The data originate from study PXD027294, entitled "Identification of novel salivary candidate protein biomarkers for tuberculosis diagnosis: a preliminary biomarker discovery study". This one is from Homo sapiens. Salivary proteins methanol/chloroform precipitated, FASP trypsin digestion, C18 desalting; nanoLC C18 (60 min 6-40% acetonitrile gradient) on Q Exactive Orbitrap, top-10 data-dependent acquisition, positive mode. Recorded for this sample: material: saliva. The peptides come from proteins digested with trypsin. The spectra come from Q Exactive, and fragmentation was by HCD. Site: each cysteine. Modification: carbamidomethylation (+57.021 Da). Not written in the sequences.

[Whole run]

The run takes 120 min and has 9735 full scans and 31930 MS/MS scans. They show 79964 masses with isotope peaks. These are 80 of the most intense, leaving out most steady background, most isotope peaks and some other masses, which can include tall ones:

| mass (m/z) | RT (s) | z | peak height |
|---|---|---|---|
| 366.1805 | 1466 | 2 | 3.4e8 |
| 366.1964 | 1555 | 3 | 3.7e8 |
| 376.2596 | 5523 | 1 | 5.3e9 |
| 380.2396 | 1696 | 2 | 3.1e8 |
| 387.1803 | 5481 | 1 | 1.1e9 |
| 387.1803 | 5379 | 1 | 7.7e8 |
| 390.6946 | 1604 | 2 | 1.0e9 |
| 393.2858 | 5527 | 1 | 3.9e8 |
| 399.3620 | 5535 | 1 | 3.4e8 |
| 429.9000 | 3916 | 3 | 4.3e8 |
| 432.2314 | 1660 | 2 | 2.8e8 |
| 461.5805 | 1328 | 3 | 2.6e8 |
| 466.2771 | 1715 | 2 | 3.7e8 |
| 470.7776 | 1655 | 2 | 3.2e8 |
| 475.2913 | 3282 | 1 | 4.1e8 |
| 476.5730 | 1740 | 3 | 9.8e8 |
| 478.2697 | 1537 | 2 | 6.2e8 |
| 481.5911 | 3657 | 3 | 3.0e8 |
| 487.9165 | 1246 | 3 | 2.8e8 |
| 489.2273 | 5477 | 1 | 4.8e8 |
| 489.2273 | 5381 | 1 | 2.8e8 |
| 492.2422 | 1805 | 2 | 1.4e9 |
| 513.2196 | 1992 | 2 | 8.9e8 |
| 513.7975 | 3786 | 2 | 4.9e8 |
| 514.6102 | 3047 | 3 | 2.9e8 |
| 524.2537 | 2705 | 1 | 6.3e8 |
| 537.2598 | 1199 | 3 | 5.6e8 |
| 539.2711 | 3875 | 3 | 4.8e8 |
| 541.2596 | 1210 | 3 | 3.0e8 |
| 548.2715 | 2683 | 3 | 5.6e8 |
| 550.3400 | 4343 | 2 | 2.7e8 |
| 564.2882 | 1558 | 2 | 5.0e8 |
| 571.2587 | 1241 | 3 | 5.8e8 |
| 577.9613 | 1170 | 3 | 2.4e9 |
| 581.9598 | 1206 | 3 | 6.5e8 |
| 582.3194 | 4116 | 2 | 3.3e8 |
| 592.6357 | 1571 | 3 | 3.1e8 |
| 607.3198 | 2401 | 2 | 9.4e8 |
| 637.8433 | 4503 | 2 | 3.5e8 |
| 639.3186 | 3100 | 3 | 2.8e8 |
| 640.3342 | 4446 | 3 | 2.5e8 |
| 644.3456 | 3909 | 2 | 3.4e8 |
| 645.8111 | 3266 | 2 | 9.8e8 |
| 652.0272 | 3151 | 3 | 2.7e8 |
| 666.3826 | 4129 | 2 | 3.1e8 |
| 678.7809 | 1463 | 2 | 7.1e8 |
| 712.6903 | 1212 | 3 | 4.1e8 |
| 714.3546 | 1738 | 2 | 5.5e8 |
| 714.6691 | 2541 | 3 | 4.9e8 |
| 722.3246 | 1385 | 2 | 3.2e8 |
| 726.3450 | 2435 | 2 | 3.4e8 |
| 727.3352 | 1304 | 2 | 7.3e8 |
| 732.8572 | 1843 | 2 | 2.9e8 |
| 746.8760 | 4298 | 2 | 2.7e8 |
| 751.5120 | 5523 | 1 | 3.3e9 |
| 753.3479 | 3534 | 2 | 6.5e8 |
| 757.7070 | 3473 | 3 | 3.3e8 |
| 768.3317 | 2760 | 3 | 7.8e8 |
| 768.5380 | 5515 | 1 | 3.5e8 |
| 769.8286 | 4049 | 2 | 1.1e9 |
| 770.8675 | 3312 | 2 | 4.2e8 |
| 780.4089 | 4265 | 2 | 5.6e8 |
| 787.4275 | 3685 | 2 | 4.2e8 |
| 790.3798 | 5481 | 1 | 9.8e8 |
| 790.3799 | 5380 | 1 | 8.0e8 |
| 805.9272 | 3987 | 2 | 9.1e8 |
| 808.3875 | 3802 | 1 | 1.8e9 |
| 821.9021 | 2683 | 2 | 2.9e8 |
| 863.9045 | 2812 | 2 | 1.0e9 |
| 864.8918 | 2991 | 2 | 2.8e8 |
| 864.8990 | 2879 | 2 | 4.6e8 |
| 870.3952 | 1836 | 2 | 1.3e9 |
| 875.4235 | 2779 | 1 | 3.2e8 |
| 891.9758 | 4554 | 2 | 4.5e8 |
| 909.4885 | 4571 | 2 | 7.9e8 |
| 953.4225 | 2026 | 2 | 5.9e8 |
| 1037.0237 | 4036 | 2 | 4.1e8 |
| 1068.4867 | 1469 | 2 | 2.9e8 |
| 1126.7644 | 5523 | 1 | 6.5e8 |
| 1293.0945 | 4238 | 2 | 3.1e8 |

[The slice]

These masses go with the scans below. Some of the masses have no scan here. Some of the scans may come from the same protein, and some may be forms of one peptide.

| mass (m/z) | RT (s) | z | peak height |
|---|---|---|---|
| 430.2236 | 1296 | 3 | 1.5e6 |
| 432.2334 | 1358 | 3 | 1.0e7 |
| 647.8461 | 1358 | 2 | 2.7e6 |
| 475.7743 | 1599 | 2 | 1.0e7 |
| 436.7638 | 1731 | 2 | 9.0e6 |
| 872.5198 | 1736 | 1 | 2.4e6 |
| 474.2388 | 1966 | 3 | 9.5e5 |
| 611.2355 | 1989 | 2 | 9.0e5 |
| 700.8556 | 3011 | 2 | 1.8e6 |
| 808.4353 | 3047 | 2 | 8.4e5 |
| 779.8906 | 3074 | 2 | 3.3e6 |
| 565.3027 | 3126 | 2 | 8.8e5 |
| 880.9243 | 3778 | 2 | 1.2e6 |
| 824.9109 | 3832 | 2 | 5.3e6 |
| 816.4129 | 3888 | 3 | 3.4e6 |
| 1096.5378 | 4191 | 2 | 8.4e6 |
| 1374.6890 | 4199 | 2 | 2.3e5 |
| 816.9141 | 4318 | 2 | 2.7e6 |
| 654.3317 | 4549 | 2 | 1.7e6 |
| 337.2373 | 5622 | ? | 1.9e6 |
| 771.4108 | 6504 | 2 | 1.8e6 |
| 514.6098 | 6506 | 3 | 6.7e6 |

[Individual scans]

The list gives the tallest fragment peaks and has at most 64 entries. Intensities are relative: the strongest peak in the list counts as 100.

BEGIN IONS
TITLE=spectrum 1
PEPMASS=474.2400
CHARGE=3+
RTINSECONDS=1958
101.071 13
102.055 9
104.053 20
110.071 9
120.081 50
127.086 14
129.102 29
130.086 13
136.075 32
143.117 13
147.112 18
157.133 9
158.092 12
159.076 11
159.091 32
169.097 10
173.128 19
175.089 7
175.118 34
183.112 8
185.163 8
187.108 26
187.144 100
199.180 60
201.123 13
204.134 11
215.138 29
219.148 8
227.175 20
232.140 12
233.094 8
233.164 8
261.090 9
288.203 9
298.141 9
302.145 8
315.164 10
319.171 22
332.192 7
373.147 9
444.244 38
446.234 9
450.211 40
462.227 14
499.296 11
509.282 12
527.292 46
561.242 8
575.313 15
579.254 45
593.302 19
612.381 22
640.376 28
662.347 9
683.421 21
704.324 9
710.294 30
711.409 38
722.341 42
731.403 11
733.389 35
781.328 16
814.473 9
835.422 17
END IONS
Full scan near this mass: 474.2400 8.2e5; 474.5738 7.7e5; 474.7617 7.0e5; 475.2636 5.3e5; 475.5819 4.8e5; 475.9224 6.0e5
Sequences that fit:
1. RPVSSIAMEMSGR, 99%
Fragment ions: 527.29 [b(5)] | 579.25 [y(5)] | 450.21 [y(4)] | 711.41 [b(7)] | 175.12 [y(1)] | 710.29 [y(6)] | 640.38 [b(6)] | 612.38 [a(6)] | 319.17 [y(3)] | 683.42 [a(7)] | 104.05 [immonium M] | 781.33 [y(7)] | 232.14 [y(2)] | 509.28 [b(5)-18] | 158.09 [y(1)-17] | 499.30 [a(5)] | 102.06 [immonium E] | 302.15 [y(3)-17] | 561.24 [y(5)-18]

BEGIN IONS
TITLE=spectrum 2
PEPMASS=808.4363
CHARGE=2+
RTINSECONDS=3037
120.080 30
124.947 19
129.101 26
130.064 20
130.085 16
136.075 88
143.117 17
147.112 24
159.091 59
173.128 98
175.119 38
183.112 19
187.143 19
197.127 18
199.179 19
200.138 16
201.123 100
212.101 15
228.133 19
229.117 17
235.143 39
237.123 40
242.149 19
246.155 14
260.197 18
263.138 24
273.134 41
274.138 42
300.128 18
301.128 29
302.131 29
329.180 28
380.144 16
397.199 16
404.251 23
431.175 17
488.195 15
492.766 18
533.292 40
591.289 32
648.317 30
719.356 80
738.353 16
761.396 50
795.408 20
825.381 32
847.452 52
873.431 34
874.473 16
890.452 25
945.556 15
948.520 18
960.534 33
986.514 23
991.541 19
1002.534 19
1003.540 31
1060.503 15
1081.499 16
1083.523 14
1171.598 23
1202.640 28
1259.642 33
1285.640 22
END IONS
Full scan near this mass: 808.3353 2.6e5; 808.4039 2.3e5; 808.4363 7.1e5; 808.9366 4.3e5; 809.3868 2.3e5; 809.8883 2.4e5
Sequences that fit:
1. SLINGQIK(carb)ADEGSLK, 90%
Fragment ions: 201.12 [b(2)] | 173.13 [a(2)] | 719.36 [y(7)] | 533.29 [y(5)] | 873.43 [y(8)-17] | 1003.54 [y(9)] | 648.32 [y(6)] | 129.10 [y(1)-18] | 890.45 [y(8)] | 147.11 [y(1)] | 404.25 [y(4)] | 986.51 [y(9)-17] | 1171.60 [y(11)-17] | 1285.64 [y(12)-17] | 183.11 [b(2)-18] | 300.13 [int NGQ] | 260.20 [y(2)] | 130.09 [y(1)-17]

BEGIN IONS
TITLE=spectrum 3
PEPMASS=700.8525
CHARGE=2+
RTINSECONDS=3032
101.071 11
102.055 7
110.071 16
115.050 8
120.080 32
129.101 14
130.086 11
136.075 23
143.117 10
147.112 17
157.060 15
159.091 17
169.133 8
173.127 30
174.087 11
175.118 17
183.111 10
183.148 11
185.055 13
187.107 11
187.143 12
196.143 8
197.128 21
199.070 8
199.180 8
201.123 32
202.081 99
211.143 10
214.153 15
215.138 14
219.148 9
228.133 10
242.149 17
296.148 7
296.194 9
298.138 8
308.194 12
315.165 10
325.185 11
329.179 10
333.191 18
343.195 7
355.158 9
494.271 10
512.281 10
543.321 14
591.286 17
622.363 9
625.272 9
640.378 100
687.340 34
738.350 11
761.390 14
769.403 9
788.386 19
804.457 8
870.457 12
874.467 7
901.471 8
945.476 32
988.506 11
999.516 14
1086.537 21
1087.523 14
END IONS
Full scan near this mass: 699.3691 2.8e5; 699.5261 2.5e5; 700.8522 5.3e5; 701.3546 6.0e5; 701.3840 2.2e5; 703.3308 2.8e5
Sequences that fit:
1. SNLSETEPPLWK, 90%
Fragment ions: 640.38 [y(5)] | 202.08 [b(2)] | 1086.54 [y(9)] | 333.19 [y(2)] | 159.09 [immonium W] | 147.11 [y(1)] | 129.10 [y(1)-18] | 543.32 [y(4)] | 999.52 [y(8)] | 185.06 [b(2)-17] | 308.19 [int PPL] | 870.46 [y(7)] | 130.09 [y(1)-17] | 174.09 [a(2)] | 315.17 [b(3)] | 494.27 [int PPLW] | 298.14 [b(3)-17] | 102.06 [immonium E]

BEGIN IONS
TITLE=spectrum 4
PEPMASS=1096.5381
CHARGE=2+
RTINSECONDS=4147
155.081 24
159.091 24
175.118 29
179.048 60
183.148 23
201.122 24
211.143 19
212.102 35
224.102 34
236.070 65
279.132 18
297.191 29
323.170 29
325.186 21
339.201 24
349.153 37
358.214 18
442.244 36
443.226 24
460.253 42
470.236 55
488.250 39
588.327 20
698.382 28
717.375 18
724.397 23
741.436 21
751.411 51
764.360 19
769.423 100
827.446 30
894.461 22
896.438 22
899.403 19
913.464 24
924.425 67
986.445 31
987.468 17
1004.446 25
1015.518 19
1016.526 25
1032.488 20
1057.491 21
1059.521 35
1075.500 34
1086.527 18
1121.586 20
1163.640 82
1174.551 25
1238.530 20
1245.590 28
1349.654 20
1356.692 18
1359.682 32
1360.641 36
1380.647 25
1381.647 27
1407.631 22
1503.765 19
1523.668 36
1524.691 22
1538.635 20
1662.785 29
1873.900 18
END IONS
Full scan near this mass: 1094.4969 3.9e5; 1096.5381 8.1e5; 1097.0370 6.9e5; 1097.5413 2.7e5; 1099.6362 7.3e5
Sequences that fit:
1. GPSVFPLAPCSRSTSESTAALG, 60%
2. something else, 40%
Fragment ions: 769.42 [b(8)] | 470.24 [b(5)-18] | 751.41 [b(8)-18] | 460.25 [a(5)] | 488.25 [b(5)] | 1059.52 [y(21)-17(2+)] | 224.10 [b(3)-18] | 323.17 [b(4)-18] | 698.38 [b(7)] | 155.08 [b(2)] | 764.36 [b(15)-17(2+)] | 358.21 [int FPL]

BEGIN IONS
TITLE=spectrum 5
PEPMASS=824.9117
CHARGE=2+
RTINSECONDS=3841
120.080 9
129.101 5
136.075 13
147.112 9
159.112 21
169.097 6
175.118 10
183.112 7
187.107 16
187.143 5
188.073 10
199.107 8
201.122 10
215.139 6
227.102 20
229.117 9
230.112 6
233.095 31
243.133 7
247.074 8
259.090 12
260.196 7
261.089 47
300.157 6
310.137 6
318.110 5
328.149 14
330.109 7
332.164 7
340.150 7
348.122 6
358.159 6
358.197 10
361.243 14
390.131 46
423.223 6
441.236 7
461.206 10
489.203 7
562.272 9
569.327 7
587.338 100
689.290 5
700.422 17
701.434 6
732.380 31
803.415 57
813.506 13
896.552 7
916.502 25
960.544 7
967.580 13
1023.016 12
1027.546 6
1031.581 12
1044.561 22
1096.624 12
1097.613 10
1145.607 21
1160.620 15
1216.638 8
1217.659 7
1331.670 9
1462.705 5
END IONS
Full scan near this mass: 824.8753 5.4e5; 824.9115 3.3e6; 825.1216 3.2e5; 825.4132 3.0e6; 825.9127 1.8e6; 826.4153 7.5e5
Sequences that fit: unknown

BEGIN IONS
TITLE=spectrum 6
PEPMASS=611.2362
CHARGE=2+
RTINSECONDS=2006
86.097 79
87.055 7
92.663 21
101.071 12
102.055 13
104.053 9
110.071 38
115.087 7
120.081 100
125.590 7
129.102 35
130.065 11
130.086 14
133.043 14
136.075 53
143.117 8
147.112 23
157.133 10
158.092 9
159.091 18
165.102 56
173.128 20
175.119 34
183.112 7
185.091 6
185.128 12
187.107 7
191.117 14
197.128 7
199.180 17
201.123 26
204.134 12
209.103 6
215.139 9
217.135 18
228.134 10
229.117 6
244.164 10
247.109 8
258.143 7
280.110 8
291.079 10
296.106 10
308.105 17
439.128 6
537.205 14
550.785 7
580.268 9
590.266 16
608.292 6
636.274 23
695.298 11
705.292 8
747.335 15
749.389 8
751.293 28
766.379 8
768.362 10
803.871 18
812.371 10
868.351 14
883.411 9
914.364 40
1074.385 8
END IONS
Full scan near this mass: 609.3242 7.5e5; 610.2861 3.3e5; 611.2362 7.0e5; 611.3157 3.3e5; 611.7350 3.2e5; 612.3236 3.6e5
Sequences that fit:
1. FCYDVS(fo)SCR, 45%
2. FCYDVSS(fo)CR, 45%
The fragments leave the site open.
Fragment ions for the leading candidate: 120.08 [immonium F] | 136.08 [immonium Y] | 914.36 [y(7)] | 175.12 [y(1)] | 751.29 [y(6)] | 636.27 [y(5)] | 308.11 [b(2)] | 133.04 [immonium C(cam)] | 537.21 [y(4)] | 158.09 [y(1)-17] | 280.11 [a(2)] | 1074.39 [y(8)] | 439.13 [int CYD]

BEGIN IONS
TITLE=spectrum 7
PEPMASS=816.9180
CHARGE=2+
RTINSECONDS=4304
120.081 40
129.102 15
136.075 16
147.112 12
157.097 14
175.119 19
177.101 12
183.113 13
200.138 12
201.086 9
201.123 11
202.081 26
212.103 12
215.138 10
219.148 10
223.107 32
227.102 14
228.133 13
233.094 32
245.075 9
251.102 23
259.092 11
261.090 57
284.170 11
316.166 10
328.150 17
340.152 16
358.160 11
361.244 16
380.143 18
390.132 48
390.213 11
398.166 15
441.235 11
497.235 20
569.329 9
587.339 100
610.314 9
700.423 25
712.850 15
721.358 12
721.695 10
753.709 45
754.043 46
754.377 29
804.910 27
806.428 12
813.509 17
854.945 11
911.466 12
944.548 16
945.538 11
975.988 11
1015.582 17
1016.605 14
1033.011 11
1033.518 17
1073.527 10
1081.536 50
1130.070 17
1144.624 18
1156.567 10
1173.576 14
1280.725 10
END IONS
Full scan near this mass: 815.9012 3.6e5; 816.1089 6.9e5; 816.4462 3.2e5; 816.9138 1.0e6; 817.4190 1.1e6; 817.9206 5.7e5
Sequences that fit:
1. MEEVEAMLLPETLK, 99%
Fragment ions: 587.34 [y(5)] | 261.09 [b(2)] | 390.13 [b(3)] | 233.09 [a(2)] | 700.42 [y(6)] | 1144.62 [y(10)] | 328.15 [int PET] | 1015.58 [y(9)] | 813.51 [y(7)] | 361.24 [y(3)] | 944.55 [y(8)] | 340.15 [int EEV-18] | 129.10 [y(1)-18] | 147.11 [y(1)] | 358.16 [int EEV] | 441.24 [int LPET] | 316.17 [int AML] | 569.33 [y(5)-18]

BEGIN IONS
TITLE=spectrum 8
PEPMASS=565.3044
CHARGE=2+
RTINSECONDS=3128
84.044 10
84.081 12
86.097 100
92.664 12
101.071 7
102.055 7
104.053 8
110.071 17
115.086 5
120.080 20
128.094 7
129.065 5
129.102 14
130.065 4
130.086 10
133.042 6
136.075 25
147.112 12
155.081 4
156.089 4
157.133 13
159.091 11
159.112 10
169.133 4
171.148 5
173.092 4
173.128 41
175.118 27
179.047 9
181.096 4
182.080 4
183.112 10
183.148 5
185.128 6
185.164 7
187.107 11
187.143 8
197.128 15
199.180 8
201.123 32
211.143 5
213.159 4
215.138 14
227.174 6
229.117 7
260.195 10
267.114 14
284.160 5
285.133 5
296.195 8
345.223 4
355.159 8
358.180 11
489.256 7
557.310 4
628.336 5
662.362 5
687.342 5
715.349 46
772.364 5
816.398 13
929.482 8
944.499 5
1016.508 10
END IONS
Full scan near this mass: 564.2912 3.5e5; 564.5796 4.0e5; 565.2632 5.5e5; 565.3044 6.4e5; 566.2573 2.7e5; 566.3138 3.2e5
Sequences that fit:
1. LSLTPEQWR, 99%
Fragment ions: 86.10 [immonium L/I] | 715.35 [y(5)] | 173.13 [a(2)] | 201.12 [b(2)] | 175.12 [y(1)] | 197.13 [int LT-18] | 215.14 [int LT] | 816.40 [y(6)] | 159.09 [immonium W] | 358.18 [y(5)(2+)] | 183.11 [b(2)-18] | 84.04 [immonium E-18] | 1016.51 [y(8)] | 929.48 [y(7)] | 187.14 [int LT-28] | 355.16 [int PEQ] | 296.20 [b(3)-18] | 101.07 [immonium Q] | 489.26 [y(3)] | 102.06 [immonium E]

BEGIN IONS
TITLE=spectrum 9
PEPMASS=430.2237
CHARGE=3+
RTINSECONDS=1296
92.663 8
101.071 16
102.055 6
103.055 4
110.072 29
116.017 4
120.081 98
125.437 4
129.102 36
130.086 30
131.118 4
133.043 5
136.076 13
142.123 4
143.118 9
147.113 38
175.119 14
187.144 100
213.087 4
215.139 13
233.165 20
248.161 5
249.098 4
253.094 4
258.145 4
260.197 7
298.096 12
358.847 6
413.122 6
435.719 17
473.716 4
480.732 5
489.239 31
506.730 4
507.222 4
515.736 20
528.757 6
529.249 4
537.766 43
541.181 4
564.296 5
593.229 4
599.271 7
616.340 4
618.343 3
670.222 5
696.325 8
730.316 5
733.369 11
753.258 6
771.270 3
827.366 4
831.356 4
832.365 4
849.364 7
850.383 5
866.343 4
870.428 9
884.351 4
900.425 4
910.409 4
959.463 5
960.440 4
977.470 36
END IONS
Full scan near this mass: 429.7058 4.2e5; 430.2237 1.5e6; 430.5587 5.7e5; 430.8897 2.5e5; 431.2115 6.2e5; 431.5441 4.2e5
Sequences that fit:
1. TLPPSREEMTK, 80%
2. something else, 20%
Fragment ions: 187.14 [a(2)] | 537.77 [y(9)(2+)] | 147.11 [y(1)] | 977.47 [y(8)] | 129.10 [y(1)-18] | 489.24 [y(8)(2+)] | 130.09 [y(1)-17] | 215.14 [b(2)] | 102.06 [immonium E] | 358.85 [y(9)(3+)] | 528.76 [y(9)-18(2+)] | 248.16 [y(2)] | 730.32 [int PSREEM] | 959.46 [y(8)-18] | 960.44 [y(8)-17] | 529.25 [y(9)-17(2+)]

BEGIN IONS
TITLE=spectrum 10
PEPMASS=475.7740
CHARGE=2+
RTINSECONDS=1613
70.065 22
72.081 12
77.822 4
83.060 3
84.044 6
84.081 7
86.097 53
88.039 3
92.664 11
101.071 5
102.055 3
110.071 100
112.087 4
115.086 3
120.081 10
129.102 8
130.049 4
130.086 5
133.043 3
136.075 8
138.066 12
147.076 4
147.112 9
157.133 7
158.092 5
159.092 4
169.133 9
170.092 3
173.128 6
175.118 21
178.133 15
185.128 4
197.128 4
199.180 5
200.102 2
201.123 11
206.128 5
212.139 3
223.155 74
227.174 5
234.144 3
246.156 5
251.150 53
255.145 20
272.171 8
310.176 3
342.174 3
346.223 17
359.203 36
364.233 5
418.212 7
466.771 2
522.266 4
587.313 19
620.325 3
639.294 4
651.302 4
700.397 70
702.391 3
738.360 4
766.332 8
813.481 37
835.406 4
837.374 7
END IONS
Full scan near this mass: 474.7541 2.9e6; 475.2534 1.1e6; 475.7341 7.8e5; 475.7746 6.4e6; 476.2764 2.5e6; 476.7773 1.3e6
Sequences that fit:
1. HLLPQQSK, 98%
Fragment ions: 110.07 [immonium H] | 223.16 [a(2)] | 700.40 [y(6)] | 251.15 [b(2)] | 86.10 [immonium L/I] | 813.48 [y(7)] | 359.20 [b(6)(2+)] | 70.07 [immonium P] | 587.31 [y(5)] | 346.22 [b(3)-18] | 147.11 [y(1)] | 129.10 [y(1)-18] | 84.08 [immonium K-17] | 84.04 [immonium Q-17] | 130.09 [y(1)-17] | 199.18 [int LL-28] | 227.17 [int LL] | 101.07 [immonium Q] | 364.23 [b(3)] | 234.14 [y(2)] | 466.77 [prec-18(2+)]

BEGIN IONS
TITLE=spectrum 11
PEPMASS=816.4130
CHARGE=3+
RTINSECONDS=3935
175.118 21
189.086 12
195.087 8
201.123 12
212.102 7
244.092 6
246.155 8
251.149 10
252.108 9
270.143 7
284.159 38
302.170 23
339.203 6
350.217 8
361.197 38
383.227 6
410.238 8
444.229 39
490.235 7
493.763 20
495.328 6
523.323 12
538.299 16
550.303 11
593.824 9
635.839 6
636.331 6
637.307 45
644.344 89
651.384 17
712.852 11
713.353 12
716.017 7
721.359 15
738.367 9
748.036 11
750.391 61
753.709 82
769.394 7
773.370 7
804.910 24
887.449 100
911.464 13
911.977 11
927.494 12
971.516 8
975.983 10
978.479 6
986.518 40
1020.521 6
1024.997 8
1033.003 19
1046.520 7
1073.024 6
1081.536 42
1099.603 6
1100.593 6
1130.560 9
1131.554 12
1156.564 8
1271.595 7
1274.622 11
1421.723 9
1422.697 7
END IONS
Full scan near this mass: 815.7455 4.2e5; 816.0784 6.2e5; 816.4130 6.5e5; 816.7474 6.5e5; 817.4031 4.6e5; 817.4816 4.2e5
Sequences that fit:
1. QYSPNTQQGRTSIVHLFEWR, 99%
Fragment ions: 887.45 [y(6)] | 644.34 [y(10)(2+)] | 750.39 [y(5)] | 637.31 [y(4)] | 986.52 [y(7)] | 444.23 [y(6)(2+)] | 361.20 [y(2)] | 284.16 [int TSI-18] | 302.17 [int TSI] | 175.12 [y(1)] | 493.76 [y(7)(2+)] | 189.09 [int TS] | 201.12 [int SI] | 550.30 [y(8)(2+)] | 251.15 [int HL] | 593.82 [y(9)(2+)] | 350.22 [int IVH] | 490.24 [y(3)] | 212.10 [int PN] | 1099.60 [y(8)]

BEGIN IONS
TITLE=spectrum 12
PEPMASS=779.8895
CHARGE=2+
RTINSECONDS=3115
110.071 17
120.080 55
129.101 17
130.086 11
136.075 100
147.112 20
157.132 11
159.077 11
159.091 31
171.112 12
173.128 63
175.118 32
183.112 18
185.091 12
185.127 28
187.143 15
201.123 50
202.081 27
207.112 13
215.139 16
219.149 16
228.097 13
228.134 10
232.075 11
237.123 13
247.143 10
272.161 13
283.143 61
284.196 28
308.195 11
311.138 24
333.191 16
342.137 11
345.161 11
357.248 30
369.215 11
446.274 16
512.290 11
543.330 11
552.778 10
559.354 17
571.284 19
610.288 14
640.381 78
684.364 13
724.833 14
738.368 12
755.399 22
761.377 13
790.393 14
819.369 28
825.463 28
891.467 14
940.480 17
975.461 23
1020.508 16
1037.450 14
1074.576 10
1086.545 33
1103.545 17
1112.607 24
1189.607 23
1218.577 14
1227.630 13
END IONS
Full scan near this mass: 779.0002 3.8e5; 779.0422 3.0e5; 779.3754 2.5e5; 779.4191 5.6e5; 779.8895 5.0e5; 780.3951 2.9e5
Compared with scan 3, this peptide measures about 158.07 Da heavier. Recurring here: that scan's y(1), y(2), y(4), y(5) and y(9).
Sequences that fit:
1. GTSNLSETEPPLWK, 99%
Fragment ions: 640.38 [y(5)] | 1086.55 [y(9)] | 159.09 [immonium W] | 147.11 [y(1)] | 129.10 [y(1)-18] | 446.27 [y(3)] | 333.19 [y(2)] | 228.10 [b(3)-18] | 130.09 [y(1)-17] | 342.14 [b(4)-18] | 543.33 [y(4)] | 159.08 [b(2)]

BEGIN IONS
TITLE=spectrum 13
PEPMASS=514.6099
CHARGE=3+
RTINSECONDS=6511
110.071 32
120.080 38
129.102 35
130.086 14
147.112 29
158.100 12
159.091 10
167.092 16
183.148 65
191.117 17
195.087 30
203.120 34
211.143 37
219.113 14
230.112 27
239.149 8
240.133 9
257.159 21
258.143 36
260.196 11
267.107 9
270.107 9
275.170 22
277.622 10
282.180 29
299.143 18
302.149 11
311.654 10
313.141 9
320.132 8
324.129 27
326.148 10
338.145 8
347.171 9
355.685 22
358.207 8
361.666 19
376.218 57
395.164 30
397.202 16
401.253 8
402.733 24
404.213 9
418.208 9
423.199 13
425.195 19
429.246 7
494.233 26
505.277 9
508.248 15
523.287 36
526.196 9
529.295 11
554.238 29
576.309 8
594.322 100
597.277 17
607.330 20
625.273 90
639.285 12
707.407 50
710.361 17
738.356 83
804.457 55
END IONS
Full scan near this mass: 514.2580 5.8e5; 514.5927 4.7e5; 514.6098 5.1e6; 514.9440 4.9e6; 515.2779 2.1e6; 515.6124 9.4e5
Sequences that fit:
1. MVGHEALPLAFTQK, 99%
Fragment ions: 594.32 [y(5)] | 625.27 [b(6)] | 738.36 [b(7)] | 183.15 [int LP-28] | 376.22 [y(3)] | 804.46 [y(7)] | 707.41 [y(6)] | 120.08 [immonium F] | 211.14 [int LP] | 523.29 [y(4)] | 258.14 [y(2)-17] | 129.10 [y(1)-18] | 203.12 [a(2)] | 110.07 [immonium H] | 195.09 [int GH] | 395.16 [int GHEA] | 282.18 [int ALP] | 554.24 [b(5)] | 147.11 [y(1)] | 324.13 [int GHE] | 230.11 [int TQ] | 402.73 [y(7)(2+)] | 275.17 [y(2)] | 257.16 [y(2)-18] | 425.20 [b(4)] | 710.36 [a(7)] | 597.28 [a(6)] | 191.12 [int AF-28] | 167.09 [int GH-28] | 397.20 [a(4)] | 219.11 [int AF] | 130.09 [y(1)-17] | 423.20 [int VGHE] | 277.62 [b(5)(2+)] | 505.28 [y(4)-18] | 313.14 [b(6)(2+)] | 267.11 [int HE] | 418.21 [b(8)(2+)] | 338.15 [int HEA] | 576.31 [y(5)-18] | 320.13 [int HEA-18] | 358.21 [y(3)-18] | 429.25 [int PLAF]

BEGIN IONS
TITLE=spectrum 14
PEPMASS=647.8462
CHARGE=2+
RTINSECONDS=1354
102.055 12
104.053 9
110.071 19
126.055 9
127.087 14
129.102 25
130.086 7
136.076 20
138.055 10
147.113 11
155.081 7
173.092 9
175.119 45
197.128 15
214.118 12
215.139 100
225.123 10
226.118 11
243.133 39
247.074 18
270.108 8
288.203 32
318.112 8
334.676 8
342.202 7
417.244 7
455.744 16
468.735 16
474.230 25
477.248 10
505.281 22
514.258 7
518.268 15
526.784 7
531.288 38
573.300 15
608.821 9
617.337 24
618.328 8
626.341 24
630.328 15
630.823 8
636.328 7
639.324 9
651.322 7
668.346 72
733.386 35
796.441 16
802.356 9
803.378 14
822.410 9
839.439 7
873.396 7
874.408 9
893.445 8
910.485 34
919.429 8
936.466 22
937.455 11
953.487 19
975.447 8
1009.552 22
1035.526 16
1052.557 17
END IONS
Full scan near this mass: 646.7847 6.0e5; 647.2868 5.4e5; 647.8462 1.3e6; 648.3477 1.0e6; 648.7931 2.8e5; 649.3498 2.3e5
Sequences that fit:
1. EIVNK(carb)HNELR, 85%
2. something else, 15%
Fragment ions: 215.14 [a(2)] | 668.35 [y(5)] | 175.12 [y(1)] | 243.13 [b(2)] | 531.29 [y(4)] | 288.20 [y(2)] | 936.47 [y(7)-17] | 110.07 [immonium H] | 953.49 [y(7)] | 1052.56 [y(8)] | 468.74 [y(7)-17(2+)] | 1035.53 [y(8)-17] | 518.27 [y(8)-17(2+)] | 102.06 [a(1)] | 214.12 [int VN] | 477.25 [y(7)(2+)] | 225.12 [b(2)-18] | 639.32 [prec-17(2+)] | 822.41 [y(6)-17] | 334.68 [y(5)(2+)] | 342.20 [b(3)] | 417.24 [y(3)] | 526.78 [y(8)(2+)] | 839.44 [y(6)] | 514.26 [y(4)-17] | 651.32 [y(5)-17]

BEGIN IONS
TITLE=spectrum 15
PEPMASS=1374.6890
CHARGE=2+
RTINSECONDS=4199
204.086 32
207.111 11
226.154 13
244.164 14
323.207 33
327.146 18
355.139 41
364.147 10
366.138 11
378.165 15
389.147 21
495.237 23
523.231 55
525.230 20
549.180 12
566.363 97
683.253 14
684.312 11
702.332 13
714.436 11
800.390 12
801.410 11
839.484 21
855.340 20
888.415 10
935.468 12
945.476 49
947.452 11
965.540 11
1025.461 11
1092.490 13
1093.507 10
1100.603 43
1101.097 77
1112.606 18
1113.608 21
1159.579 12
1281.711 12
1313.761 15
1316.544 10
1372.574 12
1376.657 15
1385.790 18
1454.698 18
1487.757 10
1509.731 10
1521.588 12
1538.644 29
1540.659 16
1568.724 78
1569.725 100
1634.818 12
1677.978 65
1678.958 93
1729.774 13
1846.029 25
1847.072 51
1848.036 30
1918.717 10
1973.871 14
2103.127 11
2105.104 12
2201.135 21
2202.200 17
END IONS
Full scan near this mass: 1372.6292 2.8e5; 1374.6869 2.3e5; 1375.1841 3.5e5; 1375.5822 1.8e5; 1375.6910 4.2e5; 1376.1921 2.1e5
Sequences that fit:
1. CVECPPCPAPPVAGPSVFLFPPKPK, 90%
Fragment ions: 566.36 [y(5)] | 1101.10 [y(21)(2+) 13C] | 1677.98 [y(16)] | 523.23 [int PPCPA] | 1100.60 [y(21)(2+)] | 355.14 [int CPP] | 323.21 [int PPK] | 1846.03 [y(18)] | 839.48 [y(16)(2+)] | 389.15 [b(3)] | 1313.76 [y(12)] | 244.16 [y(2)] | 226.15 [y(2)-18] | 549.18 [b(4)] | 2103.13 [y(20)]

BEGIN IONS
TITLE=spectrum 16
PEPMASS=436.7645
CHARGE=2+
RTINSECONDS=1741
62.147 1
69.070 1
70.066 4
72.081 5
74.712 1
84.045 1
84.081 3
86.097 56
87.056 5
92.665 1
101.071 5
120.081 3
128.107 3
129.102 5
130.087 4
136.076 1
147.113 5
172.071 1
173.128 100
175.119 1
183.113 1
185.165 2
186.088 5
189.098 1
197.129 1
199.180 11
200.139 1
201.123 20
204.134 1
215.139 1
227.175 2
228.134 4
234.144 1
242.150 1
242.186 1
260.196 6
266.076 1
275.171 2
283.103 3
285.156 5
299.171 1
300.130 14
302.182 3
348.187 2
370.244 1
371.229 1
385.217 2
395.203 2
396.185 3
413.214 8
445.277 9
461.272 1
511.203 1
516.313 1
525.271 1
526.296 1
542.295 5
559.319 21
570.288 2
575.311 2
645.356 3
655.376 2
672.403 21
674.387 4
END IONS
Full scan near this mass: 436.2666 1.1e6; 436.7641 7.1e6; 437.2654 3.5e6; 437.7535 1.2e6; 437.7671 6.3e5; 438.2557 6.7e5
Compared with scan 2, this peptide measures about 743.34 Da lighter. Recurring here: scan 2's b(2), y(1) and y(2).
Sequences that fit:
1. SLINGQIK, 99%
Fragment ions: 173.13 [a(2)] | 86.10 [immonium L/I] | 672.40 [y(6)] | 559.32 [y(5)] | 201.12 [b(2)] | 300.13 [int NGQ] | 199.18 [int LI-28] | 445.28 [y(4)] | 413.21 [int INGQ] | 260.20 [y(2)] | 147.11 [y(1)] | 129.10 [y(1)-18] | 542.30 [y(5)-17] | 186.09 [int GQ] | 285.16 [int ING] | 101.07 [immonium Q] | 87.06 [immonium N] | 228.13 [int IN] | 130.09 [y(1)-17] | 84.08 [immonium K-17] | 655.38 [y(6)-17] | 227.18 [int LI] | 370.24 [y(3)-18] | 371.23 [y(3)-17] | 183.11 [b(2)-18] | 242.15 [int QI] | 84.05 [immonium Q-17] | 299.17 [int GQI] | 242.19 [y(2)-18] | 172.07 [int NG] | 200.14 [int IN-28]

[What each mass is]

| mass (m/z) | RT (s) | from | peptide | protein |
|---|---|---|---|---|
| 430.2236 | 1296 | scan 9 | TLPPSREEMTK (uncertain) | IGHG2 (or a close relative), if the peptide is right |
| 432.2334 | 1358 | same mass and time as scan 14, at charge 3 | EIVNK(carb)HNELR | CRISP3 (or a close relative) |
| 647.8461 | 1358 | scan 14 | EIVNK(carb)HNELR | CRISP3 (or a close relative) |
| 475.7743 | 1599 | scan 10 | HLLPQQSK | a variant or close relative of SERPINA3 |
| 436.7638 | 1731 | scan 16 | SLINGQIK | TCN1 |
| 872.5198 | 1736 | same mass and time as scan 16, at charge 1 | SLINGQIK | TCN1 |
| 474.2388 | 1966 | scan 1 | RPVSSIAMEMSGR | MUC21 |
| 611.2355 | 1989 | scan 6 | FCYDVS(fo)SCR (site uncertain) | LEG1 |
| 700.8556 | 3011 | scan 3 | SNLSETEPPLWK | LEG1 |
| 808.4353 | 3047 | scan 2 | SLINGQIK(carb)ADEGSLK | TCN1 |
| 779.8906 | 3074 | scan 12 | GTSNLSETEPPLWK | LEG1 |
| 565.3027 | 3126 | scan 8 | LSLTPEQWR | IGLL1 |
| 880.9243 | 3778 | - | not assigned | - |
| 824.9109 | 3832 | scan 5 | not assigned | - |
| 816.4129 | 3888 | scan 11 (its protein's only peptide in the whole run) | QYSPNTQQGRTSIVHLFEWR | AMY2B (or a close relative) (rests on one peptide) |
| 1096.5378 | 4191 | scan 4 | GPSVFPLAPCSRSTSESTAALG (uncertain) | IGHG2 (or a close relative), if the peptide is right |
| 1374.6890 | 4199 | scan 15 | CVECPPCPAPPVAGPSVFLFPPKPK | IGHG2 |
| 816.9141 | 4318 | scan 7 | MEEVEAMLLPETLK | SERPINA3 |
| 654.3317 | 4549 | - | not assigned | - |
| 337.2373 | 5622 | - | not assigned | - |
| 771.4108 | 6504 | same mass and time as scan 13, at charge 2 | MVGHEALPLAFTQK | IGHA1 (or a close relative) |
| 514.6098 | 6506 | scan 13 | MVGHEALPLAFTQK | IGHA1 (or a close relative) |

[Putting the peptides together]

- Scans 2 and 16: 2 peptides of Transcobalamin-1 (TCN1, P20061). These scans cover residues 201-215 of its 433 residues.
- Scans 3, 6 and 12: 3 peptides of Protein LEG1 homolog (LEG1, Q6P5S2). These scans cover residues 21-34 and 168-176 of its 330 residues.
- Scans 7 and 10: 2 peptides of Alpha-1-antichymotrypsin (SERPINA3, P01011) or of its close relatives.